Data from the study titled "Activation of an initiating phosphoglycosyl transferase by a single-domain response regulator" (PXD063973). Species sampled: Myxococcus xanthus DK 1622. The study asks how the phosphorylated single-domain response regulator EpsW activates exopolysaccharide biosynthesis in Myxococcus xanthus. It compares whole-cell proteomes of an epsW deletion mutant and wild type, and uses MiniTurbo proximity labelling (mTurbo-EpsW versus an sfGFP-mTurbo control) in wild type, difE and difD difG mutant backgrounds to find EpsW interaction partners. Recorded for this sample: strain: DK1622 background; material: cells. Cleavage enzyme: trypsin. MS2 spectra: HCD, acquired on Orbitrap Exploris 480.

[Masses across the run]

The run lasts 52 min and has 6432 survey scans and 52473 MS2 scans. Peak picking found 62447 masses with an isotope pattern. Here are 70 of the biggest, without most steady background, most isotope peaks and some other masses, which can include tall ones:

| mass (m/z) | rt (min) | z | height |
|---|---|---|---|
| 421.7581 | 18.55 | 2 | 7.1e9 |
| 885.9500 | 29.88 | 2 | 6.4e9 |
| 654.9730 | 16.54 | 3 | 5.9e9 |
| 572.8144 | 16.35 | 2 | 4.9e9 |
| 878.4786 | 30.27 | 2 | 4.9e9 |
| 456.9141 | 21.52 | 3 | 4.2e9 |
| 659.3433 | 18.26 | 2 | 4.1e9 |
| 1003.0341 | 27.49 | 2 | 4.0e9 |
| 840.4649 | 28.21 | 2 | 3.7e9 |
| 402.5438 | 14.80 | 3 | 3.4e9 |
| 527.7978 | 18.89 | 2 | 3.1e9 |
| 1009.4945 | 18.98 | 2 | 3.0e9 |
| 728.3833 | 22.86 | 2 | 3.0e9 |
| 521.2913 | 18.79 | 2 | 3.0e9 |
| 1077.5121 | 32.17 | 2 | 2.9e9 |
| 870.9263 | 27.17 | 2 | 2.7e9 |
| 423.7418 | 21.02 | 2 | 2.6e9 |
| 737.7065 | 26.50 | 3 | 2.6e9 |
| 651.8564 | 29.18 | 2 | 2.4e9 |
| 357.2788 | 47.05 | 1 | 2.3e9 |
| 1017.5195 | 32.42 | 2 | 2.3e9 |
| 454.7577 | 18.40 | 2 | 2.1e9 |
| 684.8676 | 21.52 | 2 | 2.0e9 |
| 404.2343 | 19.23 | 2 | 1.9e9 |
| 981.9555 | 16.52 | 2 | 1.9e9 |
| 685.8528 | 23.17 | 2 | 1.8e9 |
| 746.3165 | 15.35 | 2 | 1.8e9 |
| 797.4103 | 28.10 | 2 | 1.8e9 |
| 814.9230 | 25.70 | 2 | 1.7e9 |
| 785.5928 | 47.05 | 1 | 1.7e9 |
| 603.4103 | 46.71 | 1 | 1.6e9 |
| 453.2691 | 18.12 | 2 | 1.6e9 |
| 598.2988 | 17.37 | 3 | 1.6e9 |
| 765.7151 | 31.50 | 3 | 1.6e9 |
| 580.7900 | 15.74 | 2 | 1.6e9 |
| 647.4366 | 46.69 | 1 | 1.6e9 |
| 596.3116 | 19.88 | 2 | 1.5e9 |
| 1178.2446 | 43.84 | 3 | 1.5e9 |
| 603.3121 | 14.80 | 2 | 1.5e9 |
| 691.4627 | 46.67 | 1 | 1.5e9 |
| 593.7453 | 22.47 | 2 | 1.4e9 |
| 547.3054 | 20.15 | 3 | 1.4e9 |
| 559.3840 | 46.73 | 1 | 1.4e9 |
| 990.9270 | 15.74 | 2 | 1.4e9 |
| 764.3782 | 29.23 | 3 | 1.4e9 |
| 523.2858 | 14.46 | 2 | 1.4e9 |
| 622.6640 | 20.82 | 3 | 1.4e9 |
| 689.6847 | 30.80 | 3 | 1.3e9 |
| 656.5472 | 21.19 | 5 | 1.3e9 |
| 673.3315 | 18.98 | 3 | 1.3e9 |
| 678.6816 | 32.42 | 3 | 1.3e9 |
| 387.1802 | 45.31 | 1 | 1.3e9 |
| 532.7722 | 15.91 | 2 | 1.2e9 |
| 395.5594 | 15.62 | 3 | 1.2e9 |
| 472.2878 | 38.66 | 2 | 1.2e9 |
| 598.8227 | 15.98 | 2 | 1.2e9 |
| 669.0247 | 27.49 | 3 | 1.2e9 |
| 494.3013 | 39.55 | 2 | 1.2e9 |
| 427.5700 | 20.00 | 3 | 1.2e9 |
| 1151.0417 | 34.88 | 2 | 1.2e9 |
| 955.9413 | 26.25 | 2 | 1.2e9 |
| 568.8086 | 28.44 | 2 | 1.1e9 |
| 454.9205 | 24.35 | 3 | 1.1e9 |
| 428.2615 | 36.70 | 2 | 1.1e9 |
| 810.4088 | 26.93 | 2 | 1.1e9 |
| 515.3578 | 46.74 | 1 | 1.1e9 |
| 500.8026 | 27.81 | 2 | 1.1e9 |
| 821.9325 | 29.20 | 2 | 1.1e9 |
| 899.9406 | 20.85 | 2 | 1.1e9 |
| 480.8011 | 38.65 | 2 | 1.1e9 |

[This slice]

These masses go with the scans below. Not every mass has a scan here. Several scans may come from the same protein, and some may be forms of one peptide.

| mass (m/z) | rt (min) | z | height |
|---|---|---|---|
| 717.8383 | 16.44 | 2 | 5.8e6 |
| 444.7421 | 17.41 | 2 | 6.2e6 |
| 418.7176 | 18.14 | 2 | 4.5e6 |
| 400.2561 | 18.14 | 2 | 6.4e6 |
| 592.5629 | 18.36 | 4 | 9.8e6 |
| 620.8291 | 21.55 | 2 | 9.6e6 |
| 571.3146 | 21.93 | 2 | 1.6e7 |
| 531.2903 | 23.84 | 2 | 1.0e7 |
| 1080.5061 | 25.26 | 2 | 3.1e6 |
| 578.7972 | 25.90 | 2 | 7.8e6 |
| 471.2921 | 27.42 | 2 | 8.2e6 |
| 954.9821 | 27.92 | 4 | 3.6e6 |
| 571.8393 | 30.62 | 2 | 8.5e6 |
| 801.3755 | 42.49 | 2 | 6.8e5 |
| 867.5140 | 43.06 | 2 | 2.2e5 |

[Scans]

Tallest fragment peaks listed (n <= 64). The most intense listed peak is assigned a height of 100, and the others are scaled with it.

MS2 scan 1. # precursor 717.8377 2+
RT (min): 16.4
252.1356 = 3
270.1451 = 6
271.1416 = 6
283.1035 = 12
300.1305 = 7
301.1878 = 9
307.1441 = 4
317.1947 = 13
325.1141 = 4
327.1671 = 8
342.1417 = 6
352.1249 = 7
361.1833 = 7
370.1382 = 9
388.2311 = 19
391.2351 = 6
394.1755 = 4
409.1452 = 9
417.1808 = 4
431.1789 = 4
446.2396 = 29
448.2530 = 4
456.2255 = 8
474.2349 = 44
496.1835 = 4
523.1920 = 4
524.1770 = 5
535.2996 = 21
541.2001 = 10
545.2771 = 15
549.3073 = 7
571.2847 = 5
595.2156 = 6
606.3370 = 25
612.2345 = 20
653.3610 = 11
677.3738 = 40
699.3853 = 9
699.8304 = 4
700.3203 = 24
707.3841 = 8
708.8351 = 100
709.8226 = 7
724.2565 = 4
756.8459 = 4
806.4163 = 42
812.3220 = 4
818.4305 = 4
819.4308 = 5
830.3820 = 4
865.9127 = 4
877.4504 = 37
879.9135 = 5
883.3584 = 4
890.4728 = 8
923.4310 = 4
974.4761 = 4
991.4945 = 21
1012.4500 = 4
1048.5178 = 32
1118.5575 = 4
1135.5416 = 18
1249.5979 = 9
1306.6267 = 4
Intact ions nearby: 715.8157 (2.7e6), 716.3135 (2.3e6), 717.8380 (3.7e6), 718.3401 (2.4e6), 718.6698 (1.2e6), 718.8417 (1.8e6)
Top candidate: QGNSGNAEAAFAAAR [99%]
Peak assignments:
b(3)-NH3 283.1035
b(3) 300.1305
y(3) 317.1947
b(4)-NH3 370.1382
y(4) 388.2311
y(5) 535.2996
b(6)-NH3 541.2001
y(6) 606.3370
b(7)-NH3 612.2345
y(7) 677.3738
precursor-H2O++ 708.8351
y(8) 806.4163
b(9)-NH3 812.3220
y(9) 877.4504
b(10)-NH3 883.3584
y(10)-NH3 974.4761
y(10) 991.4945
y(11) 1048.5178
y(12) 1135.5416
y(13) 1249.5979
y(14) 1306.6267

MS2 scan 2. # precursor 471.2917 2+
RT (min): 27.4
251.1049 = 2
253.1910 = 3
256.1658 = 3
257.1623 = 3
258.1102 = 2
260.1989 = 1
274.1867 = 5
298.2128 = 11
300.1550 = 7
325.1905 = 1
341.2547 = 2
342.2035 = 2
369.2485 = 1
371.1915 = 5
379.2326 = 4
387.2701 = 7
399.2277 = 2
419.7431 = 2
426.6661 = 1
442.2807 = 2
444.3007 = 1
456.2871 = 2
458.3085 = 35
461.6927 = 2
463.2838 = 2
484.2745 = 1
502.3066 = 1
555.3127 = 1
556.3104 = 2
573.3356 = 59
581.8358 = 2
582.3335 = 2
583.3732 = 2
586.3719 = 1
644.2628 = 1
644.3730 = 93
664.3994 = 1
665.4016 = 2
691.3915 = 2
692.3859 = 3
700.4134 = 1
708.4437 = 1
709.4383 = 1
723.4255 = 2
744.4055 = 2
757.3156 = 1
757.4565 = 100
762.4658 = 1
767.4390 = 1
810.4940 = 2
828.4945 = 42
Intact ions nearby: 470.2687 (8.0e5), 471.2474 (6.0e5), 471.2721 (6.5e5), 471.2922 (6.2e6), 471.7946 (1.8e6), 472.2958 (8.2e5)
Top candidate: LALADALVR [99%]
Peak assignments:
ALA internal 256.1658
y(2)-NH3 257.1623
ADA internal 258.1102
y(2) 274.1867
b(3) 298.2128
LAD internal 300.1550
a(4) 341.2547
b(4) 369.2485
ALAD internal 371.1915
y(7)++ 379.2326
y(3) 387.2701
y(4) 458.3085
b(5) 484.2745
b(6) 555.3127
y(5)-NH3 556.3104
y(5) 573.3356
y(6) 644.3730
y(7) 757.4565
y(8) 828.4945

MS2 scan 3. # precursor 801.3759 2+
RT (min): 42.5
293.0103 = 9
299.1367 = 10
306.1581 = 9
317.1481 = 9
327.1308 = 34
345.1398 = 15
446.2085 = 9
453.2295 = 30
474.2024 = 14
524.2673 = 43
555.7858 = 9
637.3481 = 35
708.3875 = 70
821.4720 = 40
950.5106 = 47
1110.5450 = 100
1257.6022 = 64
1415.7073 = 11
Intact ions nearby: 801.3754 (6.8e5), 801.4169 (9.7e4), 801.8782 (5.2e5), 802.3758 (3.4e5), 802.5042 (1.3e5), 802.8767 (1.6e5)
Top candidate: DAGTFC(+57.02)EIALAFMR [99%]
Peak assignments:
y(2) 306.1581
a(4) 317.1481
b(4)-H2O 327.1308
b(4) 345.1398
y(3) 453.2295
b(5)-H2O 474.2024
y(4) 524.2673
y(9)++ 555.7858
y(5) 637.3481
y(6) 708.3875
y(7) 821.4720
y(8) 950.5106
y(9) 1110.5450
y(10) 1257.6022
y(12) 1415.7073

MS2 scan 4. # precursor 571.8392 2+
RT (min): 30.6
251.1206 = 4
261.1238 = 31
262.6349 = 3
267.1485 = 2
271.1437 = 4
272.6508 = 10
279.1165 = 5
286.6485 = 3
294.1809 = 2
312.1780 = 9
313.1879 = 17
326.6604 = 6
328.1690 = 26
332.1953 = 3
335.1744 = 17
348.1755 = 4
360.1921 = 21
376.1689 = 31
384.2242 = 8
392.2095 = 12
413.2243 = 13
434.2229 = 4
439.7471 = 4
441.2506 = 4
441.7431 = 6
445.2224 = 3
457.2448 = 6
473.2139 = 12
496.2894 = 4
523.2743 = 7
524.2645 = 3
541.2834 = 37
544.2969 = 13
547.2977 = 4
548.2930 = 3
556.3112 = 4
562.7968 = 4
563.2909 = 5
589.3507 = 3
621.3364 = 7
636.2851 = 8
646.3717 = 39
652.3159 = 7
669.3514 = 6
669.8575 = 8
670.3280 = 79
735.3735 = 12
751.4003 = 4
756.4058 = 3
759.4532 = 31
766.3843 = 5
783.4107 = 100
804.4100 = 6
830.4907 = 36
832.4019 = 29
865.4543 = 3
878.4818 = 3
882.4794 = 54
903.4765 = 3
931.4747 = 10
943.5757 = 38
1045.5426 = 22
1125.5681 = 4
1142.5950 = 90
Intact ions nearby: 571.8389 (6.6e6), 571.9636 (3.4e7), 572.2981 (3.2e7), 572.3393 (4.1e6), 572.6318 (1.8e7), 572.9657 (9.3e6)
Top candidate: AQLALGMVALR [99%]
Peak assignments:
b(3) 313.1879
b(4) 384.2242
y(5) 589.3507
y(6) 646.3717
y(7) 759.4532
y(8) 830.4907
y(9) 943.5757

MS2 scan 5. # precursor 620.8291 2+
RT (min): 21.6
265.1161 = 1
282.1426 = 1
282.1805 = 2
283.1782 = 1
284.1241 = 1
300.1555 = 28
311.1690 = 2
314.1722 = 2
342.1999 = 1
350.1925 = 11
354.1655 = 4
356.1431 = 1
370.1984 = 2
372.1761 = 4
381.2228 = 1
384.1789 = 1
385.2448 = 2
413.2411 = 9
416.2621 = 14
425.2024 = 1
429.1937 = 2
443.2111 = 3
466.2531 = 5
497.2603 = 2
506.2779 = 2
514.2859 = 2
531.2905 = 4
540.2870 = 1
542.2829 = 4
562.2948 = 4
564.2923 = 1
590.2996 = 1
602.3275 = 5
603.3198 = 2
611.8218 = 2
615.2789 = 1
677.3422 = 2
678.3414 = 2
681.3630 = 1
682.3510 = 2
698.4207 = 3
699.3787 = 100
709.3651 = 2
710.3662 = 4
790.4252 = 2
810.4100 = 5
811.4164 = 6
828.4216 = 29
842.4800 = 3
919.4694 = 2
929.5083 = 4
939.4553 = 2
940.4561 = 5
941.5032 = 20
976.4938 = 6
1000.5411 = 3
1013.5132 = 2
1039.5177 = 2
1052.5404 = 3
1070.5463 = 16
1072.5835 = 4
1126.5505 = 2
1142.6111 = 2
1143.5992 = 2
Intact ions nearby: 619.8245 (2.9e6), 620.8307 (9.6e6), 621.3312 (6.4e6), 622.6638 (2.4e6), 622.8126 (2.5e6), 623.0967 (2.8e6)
Top candidate: AVELEPADGLAR [99%]
Peak assignments:
b(3)-H2O 282.1426
PAD internal 284.1241
b(3) 300.1555
VEL internal 342.1999
y(7)++ 350.1925
ELE-H2O internal 354.1655
ELE internal 372.1761
a(4) 385.2448
b(4) 413.2411
y(4) 416.2621
a(5) 514.2859
y(5) 531.2905
b(5) 542.2829
y(6) 602.3275
precursor-H2O++ 611.8218
y(7)-H2O 681.3630
y(7)-NH3 682.3510
y(7) 699.3787
b(7) 710.3662
y(8)-H2O 810.4100
y(8) 828.4216
y(9) 941.5032
y(10)-H2O 1052.5404
y(10) 1070.5463

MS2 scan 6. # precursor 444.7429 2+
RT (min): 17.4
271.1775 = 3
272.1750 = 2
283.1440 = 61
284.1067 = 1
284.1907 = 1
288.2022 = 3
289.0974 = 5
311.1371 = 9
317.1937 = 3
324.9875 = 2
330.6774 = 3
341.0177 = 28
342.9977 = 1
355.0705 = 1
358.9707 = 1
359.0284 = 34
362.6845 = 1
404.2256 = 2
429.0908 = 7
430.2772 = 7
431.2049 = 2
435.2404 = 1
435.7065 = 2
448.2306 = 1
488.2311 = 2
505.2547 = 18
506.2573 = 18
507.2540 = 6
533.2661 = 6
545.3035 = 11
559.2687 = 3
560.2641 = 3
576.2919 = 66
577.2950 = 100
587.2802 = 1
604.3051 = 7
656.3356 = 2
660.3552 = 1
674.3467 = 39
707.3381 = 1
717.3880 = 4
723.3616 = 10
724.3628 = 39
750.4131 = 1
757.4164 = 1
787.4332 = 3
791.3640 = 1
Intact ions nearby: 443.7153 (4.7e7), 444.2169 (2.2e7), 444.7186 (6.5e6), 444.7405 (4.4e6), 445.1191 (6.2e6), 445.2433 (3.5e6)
Top candidate: TLEDLAAR [90%]
Peak assignments:
y(3) 317.1937
y(4) 430.2772
y(5) 545.3035
y(6)-H2O 656.3356
y(6) 674.3467
y(7) 787.4332
Apparently also in the isolation window: YFAGC(+57.02)IR, 2+, precursor 443.72. Ions: y(2) 288.2022, b(2) 311.1371, y(3) 448.2306, y(4) 505.2547, y(5) 576.2919, y(6) 723.3616

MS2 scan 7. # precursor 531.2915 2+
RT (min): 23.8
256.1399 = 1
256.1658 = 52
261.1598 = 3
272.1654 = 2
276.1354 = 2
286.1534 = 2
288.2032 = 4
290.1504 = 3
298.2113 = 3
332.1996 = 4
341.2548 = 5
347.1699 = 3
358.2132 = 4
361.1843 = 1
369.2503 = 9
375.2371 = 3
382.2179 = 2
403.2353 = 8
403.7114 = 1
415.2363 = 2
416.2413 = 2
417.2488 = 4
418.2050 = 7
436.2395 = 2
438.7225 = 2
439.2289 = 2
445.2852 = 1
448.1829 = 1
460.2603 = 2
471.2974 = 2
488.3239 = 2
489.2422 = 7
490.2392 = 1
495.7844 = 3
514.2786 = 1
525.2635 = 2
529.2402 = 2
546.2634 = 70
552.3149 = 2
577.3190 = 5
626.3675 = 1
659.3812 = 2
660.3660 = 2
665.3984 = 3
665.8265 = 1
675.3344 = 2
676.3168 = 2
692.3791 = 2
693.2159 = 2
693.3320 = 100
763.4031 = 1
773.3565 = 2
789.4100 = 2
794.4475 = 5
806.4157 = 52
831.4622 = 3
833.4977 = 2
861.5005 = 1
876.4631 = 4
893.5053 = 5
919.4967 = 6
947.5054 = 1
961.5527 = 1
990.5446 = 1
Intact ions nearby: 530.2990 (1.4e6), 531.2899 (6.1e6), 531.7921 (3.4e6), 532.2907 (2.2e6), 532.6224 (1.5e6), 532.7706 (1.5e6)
Top candidate: AAILFGAGDAR [99%]
Peak assignments:
b(3) 256.1658
LF internal 261.1598
FGA internal 276.1354
AIL internal 298.2113
a(4) 341.2548
y(7)++ 347.1699
y(3) 361.1843
b(4) 369.2503
y(8)++ 403.7114
y(4) 418.2050
y(5) 489.2422
y(6)-NH3 529.2402
y(6) 546.2634
b(7)-H2O 626.3675
y(7) 693.3320
y(8) 806.4157
y(9) 919.4967
y(10) 990.5446

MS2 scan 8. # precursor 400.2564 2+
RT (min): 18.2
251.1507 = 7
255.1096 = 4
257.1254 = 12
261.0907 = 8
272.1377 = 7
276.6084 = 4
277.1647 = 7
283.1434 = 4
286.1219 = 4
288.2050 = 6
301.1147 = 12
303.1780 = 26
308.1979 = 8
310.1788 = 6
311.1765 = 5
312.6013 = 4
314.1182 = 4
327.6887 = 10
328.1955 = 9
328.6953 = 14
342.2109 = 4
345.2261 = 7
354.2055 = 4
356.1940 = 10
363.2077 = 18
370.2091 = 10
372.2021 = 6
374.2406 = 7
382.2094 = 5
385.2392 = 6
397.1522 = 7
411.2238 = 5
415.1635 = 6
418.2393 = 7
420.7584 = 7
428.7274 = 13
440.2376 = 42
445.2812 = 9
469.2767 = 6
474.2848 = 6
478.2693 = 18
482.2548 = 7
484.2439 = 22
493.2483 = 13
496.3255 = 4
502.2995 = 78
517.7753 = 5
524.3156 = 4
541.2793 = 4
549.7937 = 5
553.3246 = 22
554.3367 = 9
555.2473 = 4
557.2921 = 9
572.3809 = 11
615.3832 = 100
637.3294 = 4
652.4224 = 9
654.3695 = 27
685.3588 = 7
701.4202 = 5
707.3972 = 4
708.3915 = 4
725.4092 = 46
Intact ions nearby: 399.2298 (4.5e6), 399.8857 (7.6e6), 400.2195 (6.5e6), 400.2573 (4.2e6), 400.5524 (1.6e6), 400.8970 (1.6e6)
Top candidate: ALLGAGAVK [95%]
Peak assignments:
GAGA internal 257.1254
y(7)++ 308.1979
y(4) 374.2406
y(5) 445.2812
y(6) 502.2995
b(7) 554.3367
y(7) 615.3832
Apparently also in the isolation window: VLEMATLHGAR, 3+, precursor 399.89. Ions: y(3) 303.1780, y(4) 440.2376, y(5) 553.3246, y(6) 654.3695, y(7) 725.4092

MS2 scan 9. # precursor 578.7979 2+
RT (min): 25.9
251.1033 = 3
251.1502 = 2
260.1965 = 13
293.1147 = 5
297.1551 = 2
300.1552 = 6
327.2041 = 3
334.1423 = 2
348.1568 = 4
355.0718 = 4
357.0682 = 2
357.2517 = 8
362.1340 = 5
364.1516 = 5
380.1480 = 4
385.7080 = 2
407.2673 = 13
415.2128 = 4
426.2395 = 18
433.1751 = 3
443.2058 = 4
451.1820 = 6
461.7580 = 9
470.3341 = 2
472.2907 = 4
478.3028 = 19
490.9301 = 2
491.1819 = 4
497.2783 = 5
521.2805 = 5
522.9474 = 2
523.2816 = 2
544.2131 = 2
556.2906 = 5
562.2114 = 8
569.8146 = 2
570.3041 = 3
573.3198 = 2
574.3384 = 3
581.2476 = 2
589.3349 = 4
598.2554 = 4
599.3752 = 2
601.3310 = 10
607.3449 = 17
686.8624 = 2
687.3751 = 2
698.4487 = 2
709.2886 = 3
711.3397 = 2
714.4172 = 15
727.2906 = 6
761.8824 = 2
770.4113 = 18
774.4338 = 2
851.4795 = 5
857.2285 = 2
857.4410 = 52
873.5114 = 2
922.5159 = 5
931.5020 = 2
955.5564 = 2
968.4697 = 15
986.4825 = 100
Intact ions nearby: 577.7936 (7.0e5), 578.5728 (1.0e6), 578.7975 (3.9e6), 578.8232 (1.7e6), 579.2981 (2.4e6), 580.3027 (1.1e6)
Top candidate: AVESYEAFLK [99%]
Peak assignments:
SY internal 251.1033
y(2) 260.1965
YE internal 293.1147
b(3) 300.1552
EAF internal 348.1568
ESY-H2O internal 362.1340
YEA internal 364.1516
ESY internal 380.1480
y(6)++ 385.7080
y(3) 407.2673
SYEA internal 451.1820
y(4) 478.3028
y(5)-H2O 589.3349
y(5) 607.3449
y(6) 770.4113
y(7) 857.4410
y(8)-H2O 968.4697
y(8) 986.4825
Apparently also in the isolation window: VNIVYKPATGNAQEQVELPLK, 4+, precursor 578.57. Ions: b(3) 327.2041, y(3) 357.2517, y(4) 470.3341, y(5) 599.3752, y(6) 698.4487

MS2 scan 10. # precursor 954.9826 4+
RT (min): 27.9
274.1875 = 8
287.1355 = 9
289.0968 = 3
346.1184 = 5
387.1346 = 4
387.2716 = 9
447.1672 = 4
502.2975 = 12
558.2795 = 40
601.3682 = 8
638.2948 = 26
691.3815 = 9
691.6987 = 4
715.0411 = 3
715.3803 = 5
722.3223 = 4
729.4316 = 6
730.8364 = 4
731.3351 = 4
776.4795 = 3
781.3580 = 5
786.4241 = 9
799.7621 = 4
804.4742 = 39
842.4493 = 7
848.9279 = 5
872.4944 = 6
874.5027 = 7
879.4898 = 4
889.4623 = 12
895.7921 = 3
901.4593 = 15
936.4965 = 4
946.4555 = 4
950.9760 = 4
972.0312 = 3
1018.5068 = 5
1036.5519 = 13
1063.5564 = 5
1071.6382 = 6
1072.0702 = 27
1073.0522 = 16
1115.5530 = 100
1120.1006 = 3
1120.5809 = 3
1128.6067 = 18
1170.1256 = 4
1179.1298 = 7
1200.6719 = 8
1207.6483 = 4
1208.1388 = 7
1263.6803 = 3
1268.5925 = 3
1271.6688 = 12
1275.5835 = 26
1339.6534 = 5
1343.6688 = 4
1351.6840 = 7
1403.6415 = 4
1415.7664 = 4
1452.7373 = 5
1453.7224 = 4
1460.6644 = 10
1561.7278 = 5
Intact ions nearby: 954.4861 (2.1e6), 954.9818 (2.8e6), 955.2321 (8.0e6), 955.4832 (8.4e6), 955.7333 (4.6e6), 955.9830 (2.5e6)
Top candidate: VLLHNNLPGLESQGGKVDAEALTGQC(+57.02)PEC(+57.02)QVDLVR [99%]
Peak assignments:
y(2) 274.1875
TGQ internal 287.1355
QC(+57.02) internal 289.0968
GQC(+57.02) internal 346.1184
C(+57.02)PE internal 387.1346
y(3) 387.2716
TGQC(+57.02) internal 447.1672
y(4) 502.2975
y(9)++ 558.2795
y(5) 601.3682
y(10)++ 638.2948
b(6) 691.3815
b(21)+++ 715.0411
b(21)+++ 13C 715.3803
y(12)-NH3++ 722.3223
y(6) 729.4316
y(12)++ 730.8364
y(12)++ 13C 731.3351
a(7) 776.4795
y(13)++ 781.3580
b(23)+++ 786.4241
b(7) 804.4742
y(7) 889.4623
b(26)+++ 901.4593
b(18)++ 936.4965
b(19)++ 972.0312
y(8) 1018.5068
b(20)++ 1036.5519
b(21)-NH3++ 1063.5564
b(10) 1071.6382
b(21)++ 1072.0702
y(9) 1115.5530
b(22)-NH3++ 1120.1006
b(22)++ 1128.6067
b(23)-H2O++ 1170.1256
b(23)++ 1179.1298
b(11) 1200.6719
b(24)++ 1207.6483
b(25)++ 1271.6688
y(10) 1275.5835
b(26)++ 1351.6840
y(11) 1403.6415
b(13) 1415.7664
y(12) 1460.6644
y(13) 1561.7278

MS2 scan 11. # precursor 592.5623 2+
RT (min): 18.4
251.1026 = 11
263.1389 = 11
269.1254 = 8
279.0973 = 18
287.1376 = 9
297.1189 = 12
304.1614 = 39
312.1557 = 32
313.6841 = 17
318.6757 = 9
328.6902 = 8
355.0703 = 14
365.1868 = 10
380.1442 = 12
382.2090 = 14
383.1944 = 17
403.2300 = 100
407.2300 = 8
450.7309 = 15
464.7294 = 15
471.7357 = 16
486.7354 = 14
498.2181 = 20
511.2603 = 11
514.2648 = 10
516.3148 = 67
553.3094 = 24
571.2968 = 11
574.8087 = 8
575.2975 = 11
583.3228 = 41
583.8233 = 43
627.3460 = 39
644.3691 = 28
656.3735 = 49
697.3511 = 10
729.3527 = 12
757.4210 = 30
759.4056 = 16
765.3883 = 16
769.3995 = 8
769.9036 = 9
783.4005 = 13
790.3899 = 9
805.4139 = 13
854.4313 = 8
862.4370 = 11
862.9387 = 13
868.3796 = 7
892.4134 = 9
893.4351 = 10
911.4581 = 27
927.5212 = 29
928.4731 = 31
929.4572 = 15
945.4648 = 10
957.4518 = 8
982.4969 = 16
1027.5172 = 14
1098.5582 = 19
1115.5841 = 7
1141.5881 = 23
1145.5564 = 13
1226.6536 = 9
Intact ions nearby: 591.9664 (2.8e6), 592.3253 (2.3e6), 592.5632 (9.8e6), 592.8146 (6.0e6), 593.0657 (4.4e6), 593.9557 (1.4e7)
Top candidate: none found

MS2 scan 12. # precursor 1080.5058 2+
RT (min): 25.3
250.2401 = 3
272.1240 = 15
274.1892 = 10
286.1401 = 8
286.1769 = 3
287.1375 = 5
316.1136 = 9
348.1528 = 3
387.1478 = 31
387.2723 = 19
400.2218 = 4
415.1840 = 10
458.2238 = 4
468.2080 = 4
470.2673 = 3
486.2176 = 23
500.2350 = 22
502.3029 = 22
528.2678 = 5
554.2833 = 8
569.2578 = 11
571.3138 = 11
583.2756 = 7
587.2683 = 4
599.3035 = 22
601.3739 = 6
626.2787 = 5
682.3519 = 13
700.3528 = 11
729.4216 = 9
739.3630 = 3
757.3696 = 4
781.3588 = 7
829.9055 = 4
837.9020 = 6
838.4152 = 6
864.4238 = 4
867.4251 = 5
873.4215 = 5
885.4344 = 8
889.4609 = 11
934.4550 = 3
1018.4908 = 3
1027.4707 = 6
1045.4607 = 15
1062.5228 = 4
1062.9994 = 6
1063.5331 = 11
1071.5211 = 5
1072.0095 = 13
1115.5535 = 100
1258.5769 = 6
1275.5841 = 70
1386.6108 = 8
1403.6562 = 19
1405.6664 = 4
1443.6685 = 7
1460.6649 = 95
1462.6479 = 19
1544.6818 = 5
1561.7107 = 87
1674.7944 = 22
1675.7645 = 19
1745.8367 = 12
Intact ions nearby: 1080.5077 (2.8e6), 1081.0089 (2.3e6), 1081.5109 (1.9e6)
Against scan 10, this peptide measures about 1656.90 Da lighter. Shared peaks include scan 10's y(7), y(8), y(9), y(10), y(11), y(12), y(13) and y(13)++.
Top candidate: VDAEALTGQC(+57.02)PEC(+57.02)QVDLVR [99%]
Peak assignments:
AEA internal 272.1240
y(2) 274.1892
b(3) 286.1401
ALT internal 286.1769
TGQ internal 287.1375
DAE internal 316.1136
y(3) 387.2723
LTGQ internal 400.2218
b(4) 415.1840
a(5) 458.2238
b(5)-H2O 468.2080
b(5) 486.2176
y(4) 502.3029
a(6) 571.3138
b(6) 599.3035
y(5) 601.3739
b(7) 700.3528
y(6) 729.4216
b(8)-H2O 739.3630
b(8) 757.3696
y(13)++ 781.3588
y(14)++ 837.9020
y(15)-H2O++ 864.4238
b(9)-H2O 867.4251
y(15)++ 873.4215
b(9) 885.4344
y(7) 889.4609
y(8) 1018.4908
b(10) 1045.4607
y(9) 1115.5535
y(10) 1275.5841
y(11)-NH3 1386.6108
y(11) 1403.6562
y(12) 1460.6649
y(13)-NH3 1544.6818
y(13) 1561.7107
y(14) 1674.7944
y(15) 1745.8367

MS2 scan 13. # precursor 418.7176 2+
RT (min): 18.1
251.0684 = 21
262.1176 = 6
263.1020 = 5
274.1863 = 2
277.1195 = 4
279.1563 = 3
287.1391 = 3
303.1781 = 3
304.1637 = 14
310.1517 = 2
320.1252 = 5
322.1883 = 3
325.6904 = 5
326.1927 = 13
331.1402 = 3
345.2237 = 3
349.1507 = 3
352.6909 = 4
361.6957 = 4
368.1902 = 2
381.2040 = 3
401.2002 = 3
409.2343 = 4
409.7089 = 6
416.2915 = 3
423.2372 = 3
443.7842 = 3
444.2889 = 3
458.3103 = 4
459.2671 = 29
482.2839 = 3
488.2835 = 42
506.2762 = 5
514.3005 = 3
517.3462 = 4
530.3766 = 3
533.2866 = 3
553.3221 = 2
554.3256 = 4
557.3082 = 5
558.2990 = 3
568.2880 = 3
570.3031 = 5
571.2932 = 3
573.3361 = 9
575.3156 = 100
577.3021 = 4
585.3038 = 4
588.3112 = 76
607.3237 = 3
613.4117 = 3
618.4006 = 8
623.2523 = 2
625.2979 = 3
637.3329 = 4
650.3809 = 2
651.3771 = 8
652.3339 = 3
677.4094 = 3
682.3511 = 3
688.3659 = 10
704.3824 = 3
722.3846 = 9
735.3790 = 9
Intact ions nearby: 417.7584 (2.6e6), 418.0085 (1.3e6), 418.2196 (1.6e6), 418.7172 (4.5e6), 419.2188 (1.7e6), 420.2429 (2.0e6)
Top candidate: GGFSALER [90%]
Peak assignments:
b(3) 262.1176
y(5)-H2O++ 279.1563
y(2)-NH3 287.1391
y(2) 304.1637
b(4)-H2O 331.1402
b(4) 349.1507
y(6)-H2O++ 352.6909
y(6)++ 361.6957
y(7)-H2O++ 381.2040
precursor-H2O++ 409.7089
y(4) 488.2835
y(5)-H2O 557.3082
y(5) 575.3156
y(6) 722.3846

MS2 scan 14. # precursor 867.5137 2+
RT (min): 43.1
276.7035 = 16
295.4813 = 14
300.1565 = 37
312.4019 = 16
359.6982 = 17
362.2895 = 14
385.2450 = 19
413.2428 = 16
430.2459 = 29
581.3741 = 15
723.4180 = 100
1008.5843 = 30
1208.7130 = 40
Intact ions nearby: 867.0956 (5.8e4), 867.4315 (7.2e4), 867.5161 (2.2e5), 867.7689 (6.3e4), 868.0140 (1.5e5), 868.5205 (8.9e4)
Top candidate: LEGLLSLATLPPVPWK [90%]
Peak assignments:
b(3) 300.1565
a(4) 385.2450
b(4) 413.2428
y(3) 430.2459
y(6) 723.4180
y(9) 1008.5843
y(11) 1208.7130

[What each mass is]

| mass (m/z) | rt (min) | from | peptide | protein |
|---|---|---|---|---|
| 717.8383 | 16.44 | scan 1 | QGNSGNAEAAFAAAR | TPR domain protein (Q1DAY7) |
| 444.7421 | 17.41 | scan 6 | TLEDLAAR | TPR domain protein (Q1DAY7) |
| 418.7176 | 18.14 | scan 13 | GGFSALER | TPR domain protein (Q1DAY7) |
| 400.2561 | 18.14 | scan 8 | ALLGAGAVK | TPR domain protein (Q1DAY7) |
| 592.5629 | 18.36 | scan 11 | unknown | - |
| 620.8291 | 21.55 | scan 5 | AVELEPADGLAR | TPR domain protein (Q1DAY7) |
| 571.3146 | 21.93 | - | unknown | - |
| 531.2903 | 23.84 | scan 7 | AAILFGAGDAR | TPR domain protein (Q1DAY7) |
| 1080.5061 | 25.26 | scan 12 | VDAEALTGQC(+57.02)PEC(+57.02)QVDLVR | Transcription factor zinc-finger domain-containing protein (Q1D2Q6) |
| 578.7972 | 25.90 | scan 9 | AVESYEAFLK | TPR domain protein (Q1DAY7) |
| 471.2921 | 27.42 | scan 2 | LALADALVR | TPR domain protein (Q1DAY7) |
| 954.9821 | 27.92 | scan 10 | VLLHNNLPGLESQGGKVDAEALTGQC(+57.02)PEC(+57.02)QVDLVR | Transcription factor zinc-finger domain-containing protein (Q1D2Q6) |
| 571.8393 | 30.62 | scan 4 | AQLALGMVALR | TPR domain protein (Q1DAY7) |
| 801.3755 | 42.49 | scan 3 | DAGTFC(+57.02)EIALAFMR | TPR domain protein (Q1DAY7) |
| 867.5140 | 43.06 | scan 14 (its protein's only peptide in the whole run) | LEGLLSLATLPPVPWK | PilZ domain-containing protein (Q1D0R9) (rests on one peptide) |

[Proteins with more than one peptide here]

- Scans 1, 2, 3, 4, 5, 6, 7, 8, 9 and 13: 10 peptides of TPR domain protein (MXAN_1948, Q1DAY7). These scans cover residues 1208-1226, 1234-1262, 1290-1297, 1314-1322, 1341-1351, 1365-1385 and 1393-1402 of its 1426 residues.
- Scans 10 and 12: 2 peptides of Transcription factor zinc-finger domain-containing protein (MXAN_4910, Q1D2Q6). These scans cover residues 39-73 of its 129 residues.